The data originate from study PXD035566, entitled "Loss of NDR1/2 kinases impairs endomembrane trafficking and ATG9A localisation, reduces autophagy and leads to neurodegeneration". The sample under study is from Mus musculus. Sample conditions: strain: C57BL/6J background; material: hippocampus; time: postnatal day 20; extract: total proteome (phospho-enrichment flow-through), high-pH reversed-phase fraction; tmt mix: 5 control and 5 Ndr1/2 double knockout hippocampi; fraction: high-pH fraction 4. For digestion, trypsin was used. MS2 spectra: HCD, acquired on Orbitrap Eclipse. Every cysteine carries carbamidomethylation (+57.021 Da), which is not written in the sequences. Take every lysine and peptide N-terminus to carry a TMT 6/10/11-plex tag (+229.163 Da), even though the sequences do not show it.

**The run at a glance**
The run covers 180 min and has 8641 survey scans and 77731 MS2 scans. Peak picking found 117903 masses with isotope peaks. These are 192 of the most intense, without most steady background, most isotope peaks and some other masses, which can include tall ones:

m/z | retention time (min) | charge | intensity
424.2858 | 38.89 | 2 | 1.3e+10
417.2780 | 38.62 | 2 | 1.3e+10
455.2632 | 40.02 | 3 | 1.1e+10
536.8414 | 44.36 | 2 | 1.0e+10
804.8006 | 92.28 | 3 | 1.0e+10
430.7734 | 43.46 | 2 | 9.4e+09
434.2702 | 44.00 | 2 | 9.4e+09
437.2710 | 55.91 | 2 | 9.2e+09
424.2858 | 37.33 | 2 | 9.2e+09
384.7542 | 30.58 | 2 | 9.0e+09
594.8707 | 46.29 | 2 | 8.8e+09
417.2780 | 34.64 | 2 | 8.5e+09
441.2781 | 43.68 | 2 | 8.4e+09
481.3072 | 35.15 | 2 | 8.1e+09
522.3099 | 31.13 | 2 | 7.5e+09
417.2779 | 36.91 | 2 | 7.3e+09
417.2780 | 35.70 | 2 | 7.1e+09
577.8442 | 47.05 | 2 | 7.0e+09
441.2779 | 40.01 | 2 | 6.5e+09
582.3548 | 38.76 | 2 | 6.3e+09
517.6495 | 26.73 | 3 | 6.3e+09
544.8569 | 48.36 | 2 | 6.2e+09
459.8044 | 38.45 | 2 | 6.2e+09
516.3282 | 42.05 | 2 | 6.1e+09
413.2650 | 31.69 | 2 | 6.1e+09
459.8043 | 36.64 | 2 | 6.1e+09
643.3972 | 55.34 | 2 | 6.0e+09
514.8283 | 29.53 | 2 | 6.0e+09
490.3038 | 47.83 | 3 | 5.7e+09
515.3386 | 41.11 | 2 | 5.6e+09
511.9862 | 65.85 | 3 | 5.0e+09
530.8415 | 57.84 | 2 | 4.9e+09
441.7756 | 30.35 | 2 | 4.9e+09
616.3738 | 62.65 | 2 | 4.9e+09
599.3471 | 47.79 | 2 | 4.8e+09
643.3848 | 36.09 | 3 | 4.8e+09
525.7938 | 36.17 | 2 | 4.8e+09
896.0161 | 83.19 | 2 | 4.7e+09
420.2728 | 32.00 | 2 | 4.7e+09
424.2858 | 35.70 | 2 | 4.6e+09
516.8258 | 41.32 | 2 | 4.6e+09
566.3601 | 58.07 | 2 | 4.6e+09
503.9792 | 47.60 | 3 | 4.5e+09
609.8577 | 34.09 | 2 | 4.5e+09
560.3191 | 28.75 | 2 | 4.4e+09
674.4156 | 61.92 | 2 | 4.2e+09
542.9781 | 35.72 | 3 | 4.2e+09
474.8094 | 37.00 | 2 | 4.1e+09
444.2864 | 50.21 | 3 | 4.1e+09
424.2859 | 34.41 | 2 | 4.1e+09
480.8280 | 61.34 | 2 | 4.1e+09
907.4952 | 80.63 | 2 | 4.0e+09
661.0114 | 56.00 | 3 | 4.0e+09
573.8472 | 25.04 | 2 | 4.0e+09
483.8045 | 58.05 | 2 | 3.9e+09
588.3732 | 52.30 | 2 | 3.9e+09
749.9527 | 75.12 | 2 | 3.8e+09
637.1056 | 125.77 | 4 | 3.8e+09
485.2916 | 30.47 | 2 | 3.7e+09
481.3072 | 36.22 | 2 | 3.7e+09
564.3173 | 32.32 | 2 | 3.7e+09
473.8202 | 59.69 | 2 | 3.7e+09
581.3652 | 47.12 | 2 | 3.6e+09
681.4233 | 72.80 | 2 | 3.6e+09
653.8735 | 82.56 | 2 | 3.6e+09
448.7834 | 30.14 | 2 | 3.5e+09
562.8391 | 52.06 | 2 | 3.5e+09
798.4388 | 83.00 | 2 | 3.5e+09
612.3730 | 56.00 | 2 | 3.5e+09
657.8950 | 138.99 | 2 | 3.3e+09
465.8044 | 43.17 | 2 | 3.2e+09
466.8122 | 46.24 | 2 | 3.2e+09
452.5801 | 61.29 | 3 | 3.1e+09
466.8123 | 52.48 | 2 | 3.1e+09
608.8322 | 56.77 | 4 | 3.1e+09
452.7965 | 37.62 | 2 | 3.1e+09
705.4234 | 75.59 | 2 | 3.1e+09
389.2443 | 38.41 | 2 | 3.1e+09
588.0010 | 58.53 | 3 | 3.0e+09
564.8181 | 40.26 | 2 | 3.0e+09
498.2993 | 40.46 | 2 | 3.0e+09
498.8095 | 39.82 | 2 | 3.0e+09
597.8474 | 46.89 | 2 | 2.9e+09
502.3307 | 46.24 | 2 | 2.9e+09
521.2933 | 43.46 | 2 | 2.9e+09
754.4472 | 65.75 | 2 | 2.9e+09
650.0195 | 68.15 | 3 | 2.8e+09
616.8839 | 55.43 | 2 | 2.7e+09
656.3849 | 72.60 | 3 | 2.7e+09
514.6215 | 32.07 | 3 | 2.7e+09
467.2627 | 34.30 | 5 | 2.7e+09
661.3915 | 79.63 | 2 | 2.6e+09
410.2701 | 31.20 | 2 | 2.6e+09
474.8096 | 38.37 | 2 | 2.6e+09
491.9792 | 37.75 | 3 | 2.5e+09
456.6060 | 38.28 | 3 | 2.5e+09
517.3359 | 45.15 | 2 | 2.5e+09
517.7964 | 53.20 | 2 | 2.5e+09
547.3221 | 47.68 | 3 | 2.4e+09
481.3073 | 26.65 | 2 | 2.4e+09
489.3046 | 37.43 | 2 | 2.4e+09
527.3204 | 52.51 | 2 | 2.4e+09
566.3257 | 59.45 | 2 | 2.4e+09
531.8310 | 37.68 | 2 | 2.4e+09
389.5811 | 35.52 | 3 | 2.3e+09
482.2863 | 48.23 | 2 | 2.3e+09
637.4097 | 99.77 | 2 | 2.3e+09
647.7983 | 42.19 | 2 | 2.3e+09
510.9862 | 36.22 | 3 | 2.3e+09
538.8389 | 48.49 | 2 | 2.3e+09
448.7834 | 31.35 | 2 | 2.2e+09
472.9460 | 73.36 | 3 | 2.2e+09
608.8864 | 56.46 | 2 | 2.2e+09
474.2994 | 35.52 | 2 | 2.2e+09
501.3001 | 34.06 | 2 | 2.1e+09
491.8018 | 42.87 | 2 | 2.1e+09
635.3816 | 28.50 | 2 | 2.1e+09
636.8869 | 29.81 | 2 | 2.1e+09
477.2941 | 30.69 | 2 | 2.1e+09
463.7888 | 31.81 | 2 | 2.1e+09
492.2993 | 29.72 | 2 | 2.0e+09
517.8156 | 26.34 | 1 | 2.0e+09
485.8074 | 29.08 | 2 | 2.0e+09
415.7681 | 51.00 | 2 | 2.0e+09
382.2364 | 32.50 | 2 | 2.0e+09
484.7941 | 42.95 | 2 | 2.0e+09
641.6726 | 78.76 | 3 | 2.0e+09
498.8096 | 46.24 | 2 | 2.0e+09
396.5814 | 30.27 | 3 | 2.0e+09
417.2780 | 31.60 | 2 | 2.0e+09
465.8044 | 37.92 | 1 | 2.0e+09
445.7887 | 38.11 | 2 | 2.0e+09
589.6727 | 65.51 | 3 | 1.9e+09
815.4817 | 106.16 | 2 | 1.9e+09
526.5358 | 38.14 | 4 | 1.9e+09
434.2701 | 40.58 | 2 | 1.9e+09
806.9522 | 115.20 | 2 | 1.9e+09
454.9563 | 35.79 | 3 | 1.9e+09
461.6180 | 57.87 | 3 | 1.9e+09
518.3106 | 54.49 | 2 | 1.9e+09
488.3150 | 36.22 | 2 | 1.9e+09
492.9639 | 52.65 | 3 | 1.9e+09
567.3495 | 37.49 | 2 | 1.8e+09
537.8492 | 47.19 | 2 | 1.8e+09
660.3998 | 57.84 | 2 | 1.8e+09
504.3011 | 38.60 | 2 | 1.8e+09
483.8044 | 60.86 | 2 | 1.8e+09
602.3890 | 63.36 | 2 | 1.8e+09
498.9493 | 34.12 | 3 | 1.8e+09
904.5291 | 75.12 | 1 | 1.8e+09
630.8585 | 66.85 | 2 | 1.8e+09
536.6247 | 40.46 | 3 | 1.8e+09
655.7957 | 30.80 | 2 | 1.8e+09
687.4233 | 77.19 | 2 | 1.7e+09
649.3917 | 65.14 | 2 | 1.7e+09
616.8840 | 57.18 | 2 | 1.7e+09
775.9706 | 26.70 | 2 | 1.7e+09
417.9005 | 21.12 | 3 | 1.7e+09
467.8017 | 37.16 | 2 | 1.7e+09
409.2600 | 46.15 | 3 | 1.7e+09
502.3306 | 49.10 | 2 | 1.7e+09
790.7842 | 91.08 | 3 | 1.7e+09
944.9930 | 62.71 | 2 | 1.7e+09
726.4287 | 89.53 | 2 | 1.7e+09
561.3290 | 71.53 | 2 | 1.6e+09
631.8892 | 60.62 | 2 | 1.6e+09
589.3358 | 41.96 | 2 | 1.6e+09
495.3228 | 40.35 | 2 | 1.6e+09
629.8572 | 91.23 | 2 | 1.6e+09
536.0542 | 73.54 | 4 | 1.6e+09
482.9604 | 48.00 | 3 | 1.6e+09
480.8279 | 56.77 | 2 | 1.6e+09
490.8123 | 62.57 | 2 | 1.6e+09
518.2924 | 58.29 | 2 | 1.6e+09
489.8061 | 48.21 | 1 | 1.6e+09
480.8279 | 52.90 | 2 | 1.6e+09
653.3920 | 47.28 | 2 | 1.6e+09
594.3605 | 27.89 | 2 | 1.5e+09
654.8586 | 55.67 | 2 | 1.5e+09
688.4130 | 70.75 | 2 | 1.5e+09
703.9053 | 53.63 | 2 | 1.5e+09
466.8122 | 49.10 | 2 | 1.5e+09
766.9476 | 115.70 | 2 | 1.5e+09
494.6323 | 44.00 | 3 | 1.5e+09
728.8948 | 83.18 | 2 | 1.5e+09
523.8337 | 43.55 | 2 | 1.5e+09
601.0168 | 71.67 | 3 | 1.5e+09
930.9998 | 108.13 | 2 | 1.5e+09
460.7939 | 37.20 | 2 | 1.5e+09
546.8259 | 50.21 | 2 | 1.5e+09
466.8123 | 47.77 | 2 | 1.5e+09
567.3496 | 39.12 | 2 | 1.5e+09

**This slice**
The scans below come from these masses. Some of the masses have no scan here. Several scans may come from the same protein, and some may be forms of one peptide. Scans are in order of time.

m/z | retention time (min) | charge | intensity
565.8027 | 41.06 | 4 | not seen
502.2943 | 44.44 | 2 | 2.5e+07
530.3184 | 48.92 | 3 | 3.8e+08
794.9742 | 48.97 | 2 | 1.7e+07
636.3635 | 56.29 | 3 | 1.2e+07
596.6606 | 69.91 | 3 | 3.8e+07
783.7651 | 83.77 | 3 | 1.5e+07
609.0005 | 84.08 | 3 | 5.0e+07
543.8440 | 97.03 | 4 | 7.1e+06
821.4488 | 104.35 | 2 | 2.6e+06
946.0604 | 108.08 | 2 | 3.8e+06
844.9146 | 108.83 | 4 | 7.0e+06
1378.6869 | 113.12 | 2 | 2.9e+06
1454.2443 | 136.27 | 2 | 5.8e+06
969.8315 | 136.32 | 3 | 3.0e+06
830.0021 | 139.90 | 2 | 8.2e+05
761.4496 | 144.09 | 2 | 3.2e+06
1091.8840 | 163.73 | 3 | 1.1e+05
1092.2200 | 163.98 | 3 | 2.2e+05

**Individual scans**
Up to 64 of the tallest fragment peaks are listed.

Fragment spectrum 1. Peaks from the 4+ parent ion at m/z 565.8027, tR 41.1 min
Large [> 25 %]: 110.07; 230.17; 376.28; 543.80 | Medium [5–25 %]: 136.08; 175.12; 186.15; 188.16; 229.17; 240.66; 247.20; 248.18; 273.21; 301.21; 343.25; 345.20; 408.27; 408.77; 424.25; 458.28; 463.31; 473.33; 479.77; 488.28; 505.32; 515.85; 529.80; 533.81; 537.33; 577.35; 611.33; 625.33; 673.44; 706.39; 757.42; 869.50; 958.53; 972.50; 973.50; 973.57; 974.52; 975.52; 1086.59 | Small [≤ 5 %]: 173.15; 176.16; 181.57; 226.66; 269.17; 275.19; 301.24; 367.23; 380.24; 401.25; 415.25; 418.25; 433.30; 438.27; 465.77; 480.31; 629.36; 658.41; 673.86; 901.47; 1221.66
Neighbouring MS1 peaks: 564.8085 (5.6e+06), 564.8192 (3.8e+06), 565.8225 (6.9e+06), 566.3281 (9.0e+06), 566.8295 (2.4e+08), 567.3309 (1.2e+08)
Best match: RMQALEQYPAHENSK (high, 99%)
From: mRNA cap guanine-N(7) methyltransferase (Rnmt, Q9D0L8)
Fragment matches: 110.07 [immonium H], 136.08 [immonium Y], 230.17 [whole tag], 376.28 [y(1)], 415.25 [b(5)^2+], 463.31 [y(2)], 479.77 [b(6)^2+], 543.80 [b(7)^2+], 577.35 [y(3)], 625.33 [b(8)^2+], 673.86 [b(9)^2+], 706.39 [y(4)], 958.53 [b(6)], 1086.59 [b(7)]

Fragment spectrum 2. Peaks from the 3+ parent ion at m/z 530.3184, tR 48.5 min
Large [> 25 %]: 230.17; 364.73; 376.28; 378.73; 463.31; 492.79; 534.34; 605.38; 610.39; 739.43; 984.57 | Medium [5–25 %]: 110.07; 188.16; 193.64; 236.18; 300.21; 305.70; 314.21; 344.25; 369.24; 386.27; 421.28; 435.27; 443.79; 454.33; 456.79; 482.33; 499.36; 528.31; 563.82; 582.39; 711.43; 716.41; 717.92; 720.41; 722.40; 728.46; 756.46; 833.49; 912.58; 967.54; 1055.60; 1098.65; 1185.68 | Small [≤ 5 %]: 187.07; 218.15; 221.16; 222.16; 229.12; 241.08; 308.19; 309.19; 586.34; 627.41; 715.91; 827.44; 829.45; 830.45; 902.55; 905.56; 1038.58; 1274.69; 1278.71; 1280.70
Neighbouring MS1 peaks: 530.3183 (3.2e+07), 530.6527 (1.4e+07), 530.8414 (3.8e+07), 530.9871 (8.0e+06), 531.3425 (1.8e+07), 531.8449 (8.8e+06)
Best match: RLQELDAASK (high, 99%)
From: Clathrin light chain B (Cltb, Q6IRU5)
Fragment matches: 187.07 [DA internal], 193.64 [b(1)^2+], 229.12 [LD internal], 230.17 [whole tag], 305.70 [b(3)-NH3^2+], 314.21 [b(3)^2+], 376.28 [y(1)], 378.73 [b(4)^2+], 386.27 [b(1)], 435.27 [b(5)^2+], 463.31 [y(2)], 482.33 [b(2)-NH3], 492.79 [b(6)^2+], 499.36 [b(2)], 528.31 [b(7)^2+], 534.34 [y(3)], 563.82 [b(8)^2+], 605.38 [y(4)], 610.39 [b(3)-NH3], 627.41 [b(3)], 720.41 [y(5)], 728.46 [a(4)], 739.43 [b(4)-NH3], 756.46 [b(4)], 833.49 [y(6)], 967.54 [b(6)-NH3], 984.57 [b(6)], 1038.58 [b(7)-NH3], 1055.60 [b(7)], 1185.68 [y(9)-H2O]

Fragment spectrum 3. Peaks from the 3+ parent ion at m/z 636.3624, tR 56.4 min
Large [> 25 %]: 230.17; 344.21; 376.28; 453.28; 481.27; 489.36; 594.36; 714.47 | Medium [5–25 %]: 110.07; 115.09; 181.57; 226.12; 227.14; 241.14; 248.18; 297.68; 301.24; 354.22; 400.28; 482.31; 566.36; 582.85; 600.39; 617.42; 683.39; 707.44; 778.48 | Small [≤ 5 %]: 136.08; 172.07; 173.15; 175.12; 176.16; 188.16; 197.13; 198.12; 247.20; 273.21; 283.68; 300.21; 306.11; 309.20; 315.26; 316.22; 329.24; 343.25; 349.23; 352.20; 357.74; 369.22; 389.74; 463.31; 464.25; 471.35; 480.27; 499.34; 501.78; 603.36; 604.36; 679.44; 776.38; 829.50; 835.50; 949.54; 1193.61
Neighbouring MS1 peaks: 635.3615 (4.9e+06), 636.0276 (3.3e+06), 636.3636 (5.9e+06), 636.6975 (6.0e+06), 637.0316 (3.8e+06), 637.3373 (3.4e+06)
Best match: NHILAGNEDPQLK (high, 99%)
From: GATOR2 complex protein MIOS (Mios, Q8VE19)
Fragment matches: 110.07 [immonium H], 172.07 [GN internal], 198.12 [PQ-CO internal], 226.12 [PQ internal], 230.17 [whole tag], 241.14 [b(2)^2+], 297.68 [b(3)^2+], 316.22 [a(1)], 344.21 [b(1)], 349.23 [y(4)-NH3^2+], 354.22 [b(4)^2+], 357.74 [y(4)^2+], 376.28 [y(1)], 389.74 [b(5)^2+], 453.28 [a(2)], 464.25 [b(2)-NH3], 471.35 [y(2)-H2O], 481.27 [b(2)], 489.36 [y(2)], 566.36 [a(3)], 594.36 [b(3)], 600.39 [y(3)-NH3], 617.42 [y(3)], 707.44 [b(4)], 714.47 [y(4)], 778.48 [b(5)], 829.50 [y(5)], 835.50 [b(6)], 949.54 [b(7)], 1193.61 [b(9)]

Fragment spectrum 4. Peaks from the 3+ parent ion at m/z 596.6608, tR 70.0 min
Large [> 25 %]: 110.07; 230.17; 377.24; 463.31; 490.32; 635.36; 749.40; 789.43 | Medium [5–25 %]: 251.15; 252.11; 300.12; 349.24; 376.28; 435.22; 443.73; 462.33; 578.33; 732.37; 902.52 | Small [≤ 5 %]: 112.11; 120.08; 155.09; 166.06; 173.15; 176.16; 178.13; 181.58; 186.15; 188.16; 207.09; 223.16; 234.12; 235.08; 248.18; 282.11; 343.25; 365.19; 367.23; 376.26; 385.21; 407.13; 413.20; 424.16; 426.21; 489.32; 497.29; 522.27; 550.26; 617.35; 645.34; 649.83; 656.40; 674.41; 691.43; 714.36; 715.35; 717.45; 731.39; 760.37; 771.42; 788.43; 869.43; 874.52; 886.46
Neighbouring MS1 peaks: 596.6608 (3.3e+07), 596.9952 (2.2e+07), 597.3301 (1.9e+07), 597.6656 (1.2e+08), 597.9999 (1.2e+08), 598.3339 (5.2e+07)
Best match: FLPSDLHNGDSK (high, 99%)
From: Sulfotransferase 4A1 (Sult4a1, P63046)
Fragment matches: 110.07 [immonium H], 120.08 [immonium F], 223.16 [y(2)-H2O^2+], 230.17 [whole tag], 251.15 [LH internal], 252.11 [HN internal], 282.11 [PSD-H2O internal], 300.12 [PSD internal], 349.24 [a(1)], 365.19 [LHN internal], 376.28 [y(1)], 377.24 [b(1)], 413.20 [LPSD internal], 424.16 [HNGD internal], 435.22 [y(6)-NH3^2+], 443.73 [y(6)^2+], 462.33 [a(2)], 463.31 [y(2)], 490.32 [b(2)], 550.26 [PSDLH internal], 578.33 [y(3)], 617.35 [y(4)-H2O], 635.36 [y(4)], 649.83 [y(10)^2+], 656.40 [b(4)-H2O], 674.41 [b(4)], 731.39 [y(5)-H2O], 732.37 [y(5)-NH3], 749.40 [y(5)], 771.42 [b(5)-H2O], 789.43 [b(5)], 869.43 [y(6)-NH3], 874.52 [a(6)], 886.46 [y(6)], 902.52 [b(6)]

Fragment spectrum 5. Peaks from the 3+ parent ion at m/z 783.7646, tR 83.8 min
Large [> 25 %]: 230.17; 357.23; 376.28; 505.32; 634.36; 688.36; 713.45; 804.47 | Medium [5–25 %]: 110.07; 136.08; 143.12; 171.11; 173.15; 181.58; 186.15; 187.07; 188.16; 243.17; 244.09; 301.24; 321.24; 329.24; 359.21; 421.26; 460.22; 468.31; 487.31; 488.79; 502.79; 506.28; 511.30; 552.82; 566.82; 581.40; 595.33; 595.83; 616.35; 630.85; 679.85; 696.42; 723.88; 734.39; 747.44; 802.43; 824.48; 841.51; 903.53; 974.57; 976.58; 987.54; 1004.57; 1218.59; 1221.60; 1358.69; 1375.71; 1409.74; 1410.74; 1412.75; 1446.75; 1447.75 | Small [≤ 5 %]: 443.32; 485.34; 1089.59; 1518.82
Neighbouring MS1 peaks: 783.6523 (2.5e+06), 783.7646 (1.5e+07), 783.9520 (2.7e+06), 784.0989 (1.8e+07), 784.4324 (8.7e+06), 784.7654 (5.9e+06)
Best match: VRIDQYQGADAVGLEEK (high, 99%)
From: Thioredoxin-like protein 1 (Txnl1, Q8CDN6)
Fragment matches: 136.08 [immonium Y], 143.12 [AV-CO internal], 171.11 [AV internal], 187.07 [AD internal], 230.17 [whole tag], 243.17 [b(2)^2+], 244.09 [DQ internal], 301.24 [a(1)], 329.24 [b(1)], 357.23 [b(4)^2+], 376.28 [y(1)], 421.26 [b(5)^2+], 468.31 [b(2)-NH3], 485.34 [b(2)], 487.31 [y(2)-H2O], 502.79 [b(6)^2+], 505.32 [y(2)], 566.82 [b(7)^2+], 581.40 [b(3)-NH3], 595.33 [b(8)^2+], 595.83 [b(8)^2+ M+1], 616.35 [y(3)-H2O], 630.85 [b(9)^2+], 634.36 [y(3)], 679.85 [b(10)-NH3^2+], 688.36 [b(10)^2+], 696.42 [b(4)-NH3], 713.45 [b(4)], 723.88 [b(11)^2+], 747.44 [y(4)], 804.47 [y(5)], 824.48 [b(5)-NH3], 841.51 [b(5)], 903.53 [y(6)], 974.57 [y(7)], 976.58 [a(6)], 987.54 [b(6)-NH3], 1004.57 [b(6)], 1089.59 [y(8)], 1358.69 [b(10)-NH3], 1375.71 [b(10)], 1446.75 [b(11)], 1447.75 [b(11) M+1]

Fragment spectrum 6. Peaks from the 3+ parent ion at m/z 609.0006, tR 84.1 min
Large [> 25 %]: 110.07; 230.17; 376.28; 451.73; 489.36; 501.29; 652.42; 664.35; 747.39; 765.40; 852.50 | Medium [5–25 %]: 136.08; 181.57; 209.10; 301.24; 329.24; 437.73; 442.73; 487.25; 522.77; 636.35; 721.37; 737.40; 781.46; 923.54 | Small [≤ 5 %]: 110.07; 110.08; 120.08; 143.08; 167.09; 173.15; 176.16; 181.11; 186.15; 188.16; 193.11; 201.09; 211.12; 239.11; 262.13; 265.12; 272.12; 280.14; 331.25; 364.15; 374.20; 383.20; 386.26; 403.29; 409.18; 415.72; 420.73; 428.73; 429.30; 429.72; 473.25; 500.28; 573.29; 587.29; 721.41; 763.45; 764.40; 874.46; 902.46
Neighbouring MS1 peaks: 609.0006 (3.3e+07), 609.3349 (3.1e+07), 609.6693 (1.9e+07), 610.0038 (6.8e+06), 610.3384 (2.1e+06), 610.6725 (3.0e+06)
Best match: VGDYTHAAEYLK (high, 99%)
From: mRNA cap guanine-N(7) methyltransferase (Rnmt, Q9D0L8)
Fragment matches: 110.07 [immonium H], 136.08 [immonium Y], 143.08 [AA internal], 181.11 [HA-CO internal], 201.09 [AE internal], 209.10 [HA internal], 211.12 [TH-CO internal], 230.17 [whole tag], 239.11 [TH internal], 265.12 [YT internal], 272.12 [AAE internal], 280.14 [HAA internal], 301.24 [a(1)], 329.24 [b(1)], 364.15 [AEY internal], 376.28 [y(1)], 386.26 [b(2)], 409.18 [HAAE internal], 442.73 [b(6)-H2O^2+], 451.73 [b(6)^2+], 487.25 [b(7)^2+], 489.36 [y(2)], 501.29 [b(3)], 522.77 [b(8)^2+], 587.29 [b(9)^2+], 636.35 [a(4)], 652.42 [y(3)], 664.35 [b(4)], 737.40 [a(5)], 747.39 [b(5)-H2O], 763.45 [y(4)-H2O], 765.40 [b(5)], 781.46 [y(4)], 852.50 [y(5)], 874.46 [a(6)], 902.46 [b(6)], 923.54 [y(6)]

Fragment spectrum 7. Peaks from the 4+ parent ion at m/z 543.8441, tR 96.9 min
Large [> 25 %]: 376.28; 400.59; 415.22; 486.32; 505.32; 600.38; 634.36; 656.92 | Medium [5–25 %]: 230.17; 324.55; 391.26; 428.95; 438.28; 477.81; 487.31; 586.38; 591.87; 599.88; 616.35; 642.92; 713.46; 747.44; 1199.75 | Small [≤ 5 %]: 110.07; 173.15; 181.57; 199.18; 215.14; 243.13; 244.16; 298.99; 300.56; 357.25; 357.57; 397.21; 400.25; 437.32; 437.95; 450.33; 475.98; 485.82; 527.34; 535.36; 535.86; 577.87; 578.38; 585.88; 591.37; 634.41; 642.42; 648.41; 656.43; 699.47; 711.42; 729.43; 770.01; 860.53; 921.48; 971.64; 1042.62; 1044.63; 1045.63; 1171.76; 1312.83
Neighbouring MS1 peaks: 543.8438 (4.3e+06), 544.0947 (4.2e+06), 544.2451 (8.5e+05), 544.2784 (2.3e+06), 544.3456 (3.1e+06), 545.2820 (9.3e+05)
Best match: RKLDVEIILEEK (high, 99%)
From: mRNA cap guanine-N(7) methyltransferase (Rnmt, Q9D0L8)
Fragment matches: 215.14 [EI-CO internal], 230.17 [whole tag], 243.13 [EI internal], 244.16 [y(2)-H2O^2+], 324.55 [b(4)^3+], 357.57 [b(5)^3+], 376.28 [y(1)], 400.59 [b(6)^3+], 438.28 [b(7)^3+], 475.98 [b(8)^3+], 477.81 [b(4)-NH3^2+], 486.32 [b(4)^2+], 487.31 [y(6)^2+], 505.32 [y(2)], 527.34 [b(5)-NH3^2+], 535.86 [b(5)^2+], 591.37 [b(6)-H2O^2+], 591.87 [b(6)-NH3^2+], 600.38 [b(6)^2+], 616.35 [y(3)-H2O], 634.36 [y(3)], 648.41 [b(7)-NH3^2+], 656.92 [b(7)^2+], 713.46 [b(8)^2+], 729.43 [y(4)-H2O], 747.44 [y(4)], 770.01 [b(9)^2+], 860.53 [y(5)], 971.64 [b(4)], 1171.76 [a(6)], 1199.75 [b(6)], 1312.83 [b(7)]

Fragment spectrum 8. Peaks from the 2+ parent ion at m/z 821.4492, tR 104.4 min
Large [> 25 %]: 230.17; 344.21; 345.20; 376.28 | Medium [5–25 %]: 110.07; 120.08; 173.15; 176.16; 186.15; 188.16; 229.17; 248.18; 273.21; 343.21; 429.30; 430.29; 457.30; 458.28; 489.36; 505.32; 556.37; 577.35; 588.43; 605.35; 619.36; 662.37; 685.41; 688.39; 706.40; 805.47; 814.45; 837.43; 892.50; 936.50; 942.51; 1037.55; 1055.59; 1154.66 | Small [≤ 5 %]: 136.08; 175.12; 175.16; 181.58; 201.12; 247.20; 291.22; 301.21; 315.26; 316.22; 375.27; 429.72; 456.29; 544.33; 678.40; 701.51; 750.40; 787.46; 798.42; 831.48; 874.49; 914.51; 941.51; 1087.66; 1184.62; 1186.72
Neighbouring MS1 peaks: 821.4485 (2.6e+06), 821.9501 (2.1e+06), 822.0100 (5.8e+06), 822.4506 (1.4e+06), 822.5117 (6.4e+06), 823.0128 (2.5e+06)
Best match: DIFTVSMNEK (high, 99%)
From: Sulfotransferase 4A1 (Sult4a1, P63046)
Fragment matches: 120.08 [immonium F], 230.17 [whole tag], 345.20 [b(1)], 376.28 [y(1)], 430.29 [a(2)], 458.28 [b(2)], 505.32 [y(2)], 577.35 [a(3)], 605.35 [b(3)], 619.36 [y(3)], 678.40 [a(4)], 688.39 [b(4)-H2O], 706.40 [b(4)], 750.40 [y(4)], 787.46 [b(5)-H2O], 805.47 [b(5)], 837.43 [y(5)], 874.49 [b(6)-H2O], 892.50 [b(6)], 936.50 [y(6)], 1037.55 [y(7)], 1184.62 [y(8)]
Likely interfering peptide: NIVEEQLVLK (2+), giving 457.30 [b(2)], 489.36 [y(2)], 556.37 [b(3)], 588.43 [y(3)], 685.41 [b(4)], 701.51 [y(4)], 814.45 [b(5)], 942.51 [b(6)], 1055.59 [b(7)], 1087.66 [y(7)], 1154.66 [b(8)], 1186.72 [y(8)]

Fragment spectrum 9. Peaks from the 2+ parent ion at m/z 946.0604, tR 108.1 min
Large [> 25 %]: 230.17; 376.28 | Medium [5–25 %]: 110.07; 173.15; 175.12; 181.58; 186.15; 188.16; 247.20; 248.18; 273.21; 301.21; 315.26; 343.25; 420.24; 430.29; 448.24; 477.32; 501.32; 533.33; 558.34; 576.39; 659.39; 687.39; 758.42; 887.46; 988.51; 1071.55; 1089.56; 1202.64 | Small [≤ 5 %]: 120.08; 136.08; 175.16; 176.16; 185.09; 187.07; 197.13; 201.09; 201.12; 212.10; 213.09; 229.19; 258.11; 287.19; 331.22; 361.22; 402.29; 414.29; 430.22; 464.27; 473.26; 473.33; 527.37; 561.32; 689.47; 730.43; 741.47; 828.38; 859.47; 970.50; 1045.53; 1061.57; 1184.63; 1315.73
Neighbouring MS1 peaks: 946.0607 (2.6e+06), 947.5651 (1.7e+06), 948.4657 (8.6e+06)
Best match: LSAGEAETTLLVTK (high, 99%)
From: GATOR2 complex protein MIOS (Mios, Q8VE19)
Fragment matches: 230.17 [whole tag], 258.11 [AGE internal], 315.26 [a(1)], 343.25 [b(1)], 376.28 [y(1)], 402.29 [a(2)], 430.29 [b(2)], 473.33 [a(3)], 477.32 [y(2)], 501.32 [b(3)], 558.34 [b(4)], 576.39 [y(3)], 659.39 [a(5)], 687.39 [b(5)], 689.47 [y(4)], 730.43 [a(6)], 758.42 [b(6)], 859.47 [a(7)], 887.46 [b(7)], 970.50 [b(8)-H2O], 988.51 [b(8)], 1061.57 [a(9)], 1071.55 [b(9)-H2O], 1089.56 [b(9)], 1184.63 [b(10)-H2O], 1202.64 [b(10)], 1315.73 [b(11)]

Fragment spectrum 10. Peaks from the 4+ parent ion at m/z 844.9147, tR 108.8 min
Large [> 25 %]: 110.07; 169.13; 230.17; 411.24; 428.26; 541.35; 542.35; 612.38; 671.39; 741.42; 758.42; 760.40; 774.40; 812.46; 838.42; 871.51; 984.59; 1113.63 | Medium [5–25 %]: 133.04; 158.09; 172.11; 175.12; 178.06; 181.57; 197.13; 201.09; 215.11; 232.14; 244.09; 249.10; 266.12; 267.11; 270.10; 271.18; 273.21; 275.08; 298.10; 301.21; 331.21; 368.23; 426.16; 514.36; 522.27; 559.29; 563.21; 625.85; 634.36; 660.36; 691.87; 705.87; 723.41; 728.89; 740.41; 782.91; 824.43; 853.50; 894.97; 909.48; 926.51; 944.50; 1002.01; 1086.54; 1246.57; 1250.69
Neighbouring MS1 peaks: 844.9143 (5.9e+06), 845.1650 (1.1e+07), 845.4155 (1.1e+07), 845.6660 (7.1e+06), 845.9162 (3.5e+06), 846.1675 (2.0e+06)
Best match: AQLESLIEHCHQLVDQCCNAEALPVGR (high, 99%)
From: Sulfotransferase 4A1 (Sult4a1, P63046)
Fragment matches: 110.07 [immonium H], 133.04 [immonium C(cam)], 158.09 [y(1)-NH3], 169.13 [PV-CO internal], 175.12 [y(1)], 197.13 [PV internal], 201.09 [AE internal], 215.11 [y(2)-NH3], 230.17 [whole tag], 232.14 [y(2)], 244.09 [DQ internal], 249.10 [EH-H2O internal], 266.12 [HQ internal], 267.11 [EH internal], 270.10 [HC-CO internal], 271.18 [y(5)^2+], 273.21 [a(1)], 275.08 [CN internal], 298.10 [HC internal], 301.21 [b(1)], 331.21 [y(3)], 411.24 [y(4)-NH3], 426.16 [CHQ internal], 428.26 [y(4)], 514.36 [a(3)], 541.35 [y(5)], 542.35 [b(3)], 559.29 [b(12)^3+], 563.21 [HCHQ internal], 612.38 [y(6)], 625.85 [b(9)^2+], 671.39 [b(4)], 705.87 [b(10)^2+], 723.41 [y(7)-H2O], 740.41 [b(5)-H2O], 741.42 [y(7)], 758.42 [b(5)], 774.40 [b(11)^2+], 812.46 [y(8)], 838.42 [b(12)^2+], 853.50 [b(6)-H2O], 871.51 [b(6)], 894.97 [b(13)^2+], 909.48 [y(9)-NH3], 926.51 [y(9)], 944.50 [b(14)^2+], 984.59 [b(7)], 1002.01 [b(15)^2+], 1086.54 [y(10)], 1113.63 [b(8)], 1246.57 [y(11)], 1250.69 [b(9)]

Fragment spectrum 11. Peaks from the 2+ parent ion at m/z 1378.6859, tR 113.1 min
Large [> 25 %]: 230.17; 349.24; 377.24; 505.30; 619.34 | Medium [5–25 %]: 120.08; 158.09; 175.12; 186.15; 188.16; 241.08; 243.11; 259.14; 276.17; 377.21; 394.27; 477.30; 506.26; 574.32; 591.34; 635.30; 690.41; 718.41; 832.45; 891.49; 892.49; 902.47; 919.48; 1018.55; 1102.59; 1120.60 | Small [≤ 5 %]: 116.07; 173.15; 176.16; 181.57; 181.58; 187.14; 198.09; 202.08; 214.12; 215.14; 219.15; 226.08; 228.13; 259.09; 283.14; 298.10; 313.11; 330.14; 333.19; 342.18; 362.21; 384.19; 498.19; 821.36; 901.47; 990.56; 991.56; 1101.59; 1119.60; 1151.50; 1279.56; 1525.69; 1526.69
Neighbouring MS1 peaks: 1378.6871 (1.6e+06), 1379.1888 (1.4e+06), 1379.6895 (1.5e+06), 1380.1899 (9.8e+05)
Best match: FQNVNSVTLFVQSNQGEEETTR (high, 99%)
From: Thioredoxin-like protein 1 (Txnl1, Q8CDN6)
Fragment matches: 120.08 [immonium F], 158.09 [y(1)-NH3], 175.12 [y(1)], 187.14 [TL-CO internal], 202.08 [NS internal], 214.12 [NV internal], 215.14 [TL internal], 228.13 [VQ internal], 230.17 [whole tag], 241.08 [EE-H2O internal], 243.11 [QN internal], 259.09 [EE internal], 259.14 [y(2)-NH3], 276.17 [y(2)], 330.14 [QSN internal], 342.18 [QNV internal], 349.24 [a(1)], 362.21 [TLF internal], 377.21 [y(3)], 377.24 [b(1)], 477.30 [a(2)], 505.30 [b(2)], 506.26 [y(4)], 591.34 [a(3)], 619.34 [b(3)], 635.30 [y(5)], 690.41 [a(4)], 718.41 [b(4)], 821.36 [y(7)], 832.45 [b(5)], 891.49 [a(6)], 892.49 [a(6) M+1], 901.47 [b(6)-H2O], 919.48 [b(6)], 990.56 [a(7)], 991.56 [a(7) M+1], 1018.55 [b(7)], 1101.59 [b(8)-H2O], 1119.60 [b(8)], 1120.60 [b(8) M+1]

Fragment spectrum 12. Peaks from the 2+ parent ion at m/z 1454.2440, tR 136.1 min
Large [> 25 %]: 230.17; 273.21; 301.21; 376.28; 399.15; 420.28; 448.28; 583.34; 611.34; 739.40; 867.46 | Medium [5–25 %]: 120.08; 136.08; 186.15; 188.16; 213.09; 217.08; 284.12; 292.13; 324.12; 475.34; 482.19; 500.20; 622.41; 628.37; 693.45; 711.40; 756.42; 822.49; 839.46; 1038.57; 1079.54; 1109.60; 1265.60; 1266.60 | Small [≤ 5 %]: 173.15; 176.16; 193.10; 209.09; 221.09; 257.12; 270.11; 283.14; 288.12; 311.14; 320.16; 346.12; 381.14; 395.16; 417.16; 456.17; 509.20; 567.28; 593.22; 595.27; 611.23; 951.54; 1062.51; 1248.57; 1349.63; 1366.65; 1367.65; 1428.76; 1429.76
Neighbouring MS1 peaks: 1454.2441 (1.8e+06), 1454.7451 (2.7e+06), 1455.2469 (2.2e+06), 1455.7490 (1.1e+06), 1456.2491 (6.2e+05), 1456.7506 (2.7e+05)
Best match: AFYQQPDADTIGYVASEEAFVK (high, 99%)
From: Clathrin light chain B (Cltb, Q6IRU5)
Fragment matches: 120.08 [immonium F], 136.08 [immonium Y], 193.10 [GY-CO internal], 213.09 [PD internal], 217.08 [DT internal], 221.09 [GY internal], 230.17 [whole tag], 257.12 [QQ internal], 270.11 [ADT-H2O internal], 273.21 [a(1)], 283.14 [FY-CO internal], 284.12 [PDA internal], 288.12 [ADT internal], 292.13 [YQ internal], 301.21 [b(1)], 311.14 [FY internal], 320.16 [GYV internal], 346.12 [SEE internal], 376.28 [y(1)], 399.15 [PDAD internal], 417.16 [ASEE internal], 420.28 [a(2)], 448.28 [b(2)], 475.34 [y(2)], 500.20 [PDADT internal], 583.34 [a(3)], 611.34 [b(3)], 622.41 [y(3)], 693.45 [y(4)], 711.40 [a(4)], 739.40 [b(4)], 822.49 [y(5)], 839.46 [a(5)], 867.46 [b(5)], 951.54 [y(6)], 1038.57 [y(7)], 1062.51 [b(7)-NH3], 1079.54 [b(7)], 1109.60 [y(8)], 1248.57 [b(9)-NH3], 1265.60 [b(9)], 1266.60 [b(9) M+1], 1349.63 [b(10)-NH3], 1366.65 [b(10)], 1367.65 [b(10) M+1], 1428.76 [y(11)], 1429.76 [y(11) M+1]

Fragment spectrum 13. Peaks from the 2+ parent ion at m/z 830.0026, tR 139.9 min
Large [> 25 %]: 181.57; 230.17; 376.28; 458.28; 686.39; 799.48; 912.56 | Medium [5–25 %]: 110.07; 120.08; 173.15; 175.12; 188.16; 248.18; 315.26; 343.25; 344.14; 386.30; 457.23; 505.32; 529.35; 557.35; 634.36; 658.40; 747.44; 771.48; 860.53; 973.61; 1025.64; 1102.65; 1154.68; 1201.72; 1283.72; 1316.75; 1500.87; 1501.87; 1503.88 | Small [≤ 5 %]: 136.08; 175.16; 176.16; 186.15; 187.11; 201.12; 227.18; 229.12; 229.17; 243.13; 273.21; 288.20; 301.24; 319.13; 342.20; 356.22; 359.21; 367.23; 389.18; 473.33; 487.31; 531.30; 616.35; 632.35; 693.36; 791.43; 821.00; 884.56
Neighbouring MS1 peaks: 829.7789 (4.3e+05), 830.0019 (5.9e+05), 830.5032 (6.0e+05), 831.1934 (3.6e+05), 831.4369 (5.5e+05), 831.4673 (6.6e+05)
Relative to scan 7, this peptide measures about 513.36 Da lighter. Recurring here: scan 7's y(1), y(2), y(3), y(4), y(5) and y(6)^2+. Shifted by that mass: scan 7's b(4) to 458.28 (b(2) here), b(6) to 686.39 (b(4) here), b(7) to 799.48 (b(5) here).
Best match: LDVEIILEEK (high, 99%)
From: mRNA cap guanine-N(7) methyltransferase (Rnmt, Q9D0L8)
Fragment matches: 201.12 [VE-CO internal], 227.18 [II internal], 229.12 [VE internal], 230.17 [whole tag], 243.13 [EI internal], 315.26 [a(1)], 342.20 [VEI internal], 343.25 [b(1)], 344.14 [DVE internal], 356.22 [EII internal], 376.28 [y(1)], 457.23 [DVEI internal], 458.28 [b(2)], 487.31 [y(6)^2+], 505.32 [y(2)], 529.35 [a(3)], 557.35 [b(3)], 616.35 [y(3)-H2O], 634.36 [y(3)], 658.40 [a(4)], 686.39 [b(4)], 747.44 [y(4)], 771.48 [a(5)], 799.48 [b(5)], 821.00 [prec-H2O^2+], 860.53 [y(5)], 884.56 [a(6)], 912.56 [b(6)], 973.61 [y(6)], 1025.64 [b(7)], 1102.65 [y(7)], 1154.68 [b(8)], 1201.72 [y(8)], 1283.72 [b(9)], 1316.75 [y(9)]

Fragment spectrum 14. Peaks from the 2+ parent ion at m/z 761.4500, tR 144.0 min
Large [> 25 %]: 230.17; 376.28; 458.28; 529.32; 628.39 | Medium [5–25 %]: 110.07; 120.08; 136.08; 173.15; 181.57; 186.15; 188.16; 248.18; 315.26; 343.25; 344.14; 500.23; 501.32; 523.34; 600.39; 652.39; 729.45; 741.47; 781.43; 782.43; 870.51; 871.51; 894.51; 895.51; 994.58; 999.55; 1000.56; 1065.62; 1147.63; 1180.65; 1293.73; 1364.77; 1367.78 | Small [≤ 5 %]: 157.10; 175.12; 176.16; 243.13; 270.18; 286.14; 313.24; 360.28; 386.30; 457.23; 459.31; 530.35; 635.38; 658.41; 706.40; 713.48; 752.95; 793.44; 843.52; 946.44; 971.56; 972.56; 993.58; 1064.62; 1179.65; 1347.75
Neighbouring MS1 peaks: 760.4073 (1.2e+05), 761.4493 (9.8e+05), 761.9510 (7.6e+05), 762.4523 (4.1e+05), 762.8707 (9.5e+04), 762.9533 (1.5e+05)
Best match: LDAVLEEFK (high, 99%)
From: Metal transporter CNNM3 (Cnnm3, Q32NY4)
Fragment matches: 120.08 [immonium F], 230.17 [whole tag], 243.13 [LE internal], 286.14 [DAV internal], 315.26 [a(1)], 343.25 [b(1)], 376.28 [y(1)], 458.28 [b(2)], 501.32 [a(3)], 523.34 [y(2)], 529.32 [b(3)], 600.39 [a(4)], 628.39 [b(4)], 652.39 [y(3)], 713.48 [a(5)], 741.47 [b(5)], 781.43 [y(4)], 870.51 [b(6)], 894.51 [y(5)], 971.56 [a(7)], 993.58 [y(6)], 999.55 [b(7)], 1064.62 [y(7)], 1179.65 [y(8)]

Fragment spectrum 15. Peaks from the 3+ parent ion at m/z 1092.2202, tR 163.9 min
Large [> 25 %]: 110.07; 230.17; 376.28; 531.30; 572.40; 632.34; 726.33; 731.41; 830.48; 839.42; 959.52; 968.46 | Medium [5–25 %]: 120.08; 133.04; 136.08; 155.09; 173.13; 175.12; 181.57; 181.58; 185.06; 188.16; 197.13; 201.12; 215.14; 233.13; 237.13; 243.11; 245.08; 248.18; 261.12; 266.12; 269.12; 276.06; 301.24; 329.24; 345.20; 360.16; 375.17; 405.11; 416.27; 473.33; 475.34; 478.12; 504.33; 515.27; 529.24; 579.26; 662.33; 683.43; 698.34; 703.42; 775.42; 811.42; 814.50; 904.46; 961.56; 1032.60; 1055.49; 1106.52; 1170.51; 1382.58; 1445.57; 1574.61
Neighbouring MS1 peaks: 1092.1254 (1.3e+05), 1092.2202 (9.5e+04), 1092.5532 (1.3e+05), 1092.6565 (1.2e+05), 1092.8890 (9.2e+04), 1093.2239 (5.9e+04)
Best match: DM(ox)SFLESDCDEQLLITVAFNQPVK as its M+1 isotope (high, 99%)
From: Thioredoxin-like protein 1 (Txnl1, Q8CDN6)
Fragment matches: 120.08 [immonium F], 133.04 [immonium C(cam)], 230.17 [whole tag], 345.20 [b(1)], 376.28 [y(1)], 405.11 [CDE internal], 475.34 [y(2)], 478.12 [SDCD internal], 515.27 [b(3)-CH4SO], 572.40 [y(3)], 579.26 [b(3)], 662.33 [b(4)-CH4SO], 683.43 [y(4)-NH3], 698.34 [a(4)], 726.33 [b(4)], 775.42 [b(5)-CH4SO], 811.42 [a(5)], 814.50 [y(5)], 839.42 [b(5)], 904.46 [b(6)-CH4SO], 961.56 [y(6)], 968.46 [b(6)], 1032.60 [y(7)], 1055.49 [b(7)], 1106.52 [b(8)-CH4SO], 1170.51 [b(8)], 1445.57 [b(10)], 1574.61 [b(11)]

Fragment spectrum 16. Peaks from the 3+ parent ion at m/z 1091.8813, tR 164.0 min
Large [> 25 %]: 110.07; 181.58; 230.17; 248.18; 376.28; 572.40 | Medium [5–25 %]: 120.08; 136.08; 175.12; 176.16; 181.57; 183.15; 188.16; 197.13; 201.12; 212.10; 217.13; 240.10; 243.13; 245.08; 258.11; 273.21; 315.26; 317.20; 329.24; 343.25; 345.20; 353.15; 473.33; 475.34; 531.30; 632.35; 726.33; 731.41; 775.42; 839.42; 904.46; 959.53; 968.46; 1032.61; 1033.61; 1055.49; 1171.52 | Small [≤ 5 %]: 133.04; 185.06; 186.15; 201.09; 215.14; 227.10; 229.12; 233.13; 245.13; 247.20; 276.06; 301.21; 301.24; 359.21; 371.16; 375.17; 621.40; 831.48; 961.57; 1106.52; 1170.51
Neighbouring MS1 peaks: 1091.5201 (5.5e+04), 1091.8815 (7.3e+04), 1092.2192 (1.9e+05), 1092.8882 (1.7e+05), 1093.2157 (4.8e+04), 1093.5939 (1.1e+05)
Best match: DM(ox)SFLESDCDEQLLITVAFNQPVK (fairly high, 90%)
From: Thioredoxin-like protein 1 (Txnl1, Q8CDN6)
Fragment matches: 120.08 [immonium F], 133.04 [immonium C(cam)], 230.17 [whole tag], 317.20 [a(1)], 345.20 [b(1)], 376.28 [y(1)], 475.34 [y(2)], 572.40 [y(3)], 726.33 [b(4)], 775.42 [b(5)-CH4SO], 839.42 [b(5)], 904.46 [b(6)-CH4SO], 961.57 [y(6)], 968.46 [b(6)], 1032.61 [y(7)], 1033.61 [y(7) M+1], 1055.49 [b(7)], 1106.52 [b(8)-CH4SO], 1170.51 [b(8)]

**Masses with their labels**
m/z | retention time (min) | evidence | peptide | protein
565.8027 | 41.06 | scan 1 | RMQALEQYPAHENSK | Rnmt
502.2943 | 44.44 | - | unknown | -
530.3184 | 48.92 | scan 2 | RLQELDAASK | Cltb
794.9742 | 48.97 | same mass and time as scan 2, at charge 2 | RLQELDAASK | Cltb
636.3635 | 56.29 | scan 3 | NHILAGNEDPQLK | Mios
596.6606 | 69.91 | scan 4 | FLPSDLHNGDSK | Sult4a1
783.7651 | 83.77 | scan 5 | VRIDQYQGADAVGLEEK | Txnl1
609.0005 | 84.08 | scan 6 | VGDYTHAAEYLK | Rnmt
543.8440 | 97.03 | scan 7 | RKLDVEIILEEK | Rnmt
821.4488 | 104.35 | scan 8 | DIFTVSMNEK | Sult4a1
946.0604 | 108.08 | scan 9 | LSAGEAETTLLVTK | Mios
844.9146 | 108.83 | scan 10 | AQLESLIEHCHQLVDQCCNAEALPVGR | Sult4a1
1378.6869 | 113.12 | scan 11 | FQNVNSVTLFVQSNQGEEETTR | Txnl1
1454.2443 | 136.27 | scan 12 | AFYQQPDADTIGYVASEEAFVK | Cltb
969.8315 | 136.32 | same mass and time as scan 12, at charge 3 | AFYQQPDADTIGYVASEEAFVK | Cltb
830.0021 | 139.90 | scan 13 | LDVEIILEEK | Rnmt
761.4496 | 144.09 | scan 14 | LDAVLEEFK | Cnnm3
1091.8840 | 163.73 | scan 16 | DM(ox)SFLESDCDEQLLITVAFNQPVK | Txnl1
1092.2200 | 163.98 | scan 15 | DM(ox)SFLESDCDEQLLITVAFNQPVK as its M+1 isotope | Txnl1

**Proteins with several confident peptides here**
- Scans 1, 6, 7 and 13: 4 peptides of mRNA cap guanine-N(7) methyltransferase (Rnmt, Q9D0L8). These scans cover residues 69-80, 403-417 and 423-434 of its 465 residues.
- Scans 2 and 12: 2 peptides of Clathrin light chain B (Cltb, Q6IRU5). These scans cover residues 113-122 and 160-181 of its 229 residues.
- Scans 3 and 9: 2 peptides of GATOR2 complex protein MIOS (Mios, Q8VE19). These scans cover residues 163-176 and 412-424 of its 875 residues.
- Scans 4, 8 and 10: 3 peptides of Sulfotransferase 4A1 (Sult4a1, P63046). These scans cover residues 116-127, 221-247 and 255-264 of its 284 residues.
- Scans 5, 11, 15 and 16: 3 peptides of Thioredoxin-like protein 1 (Txnl1, Q8CDN6). These scans cover residues 86-102, 153-176 and 238-259 of its 289 residues.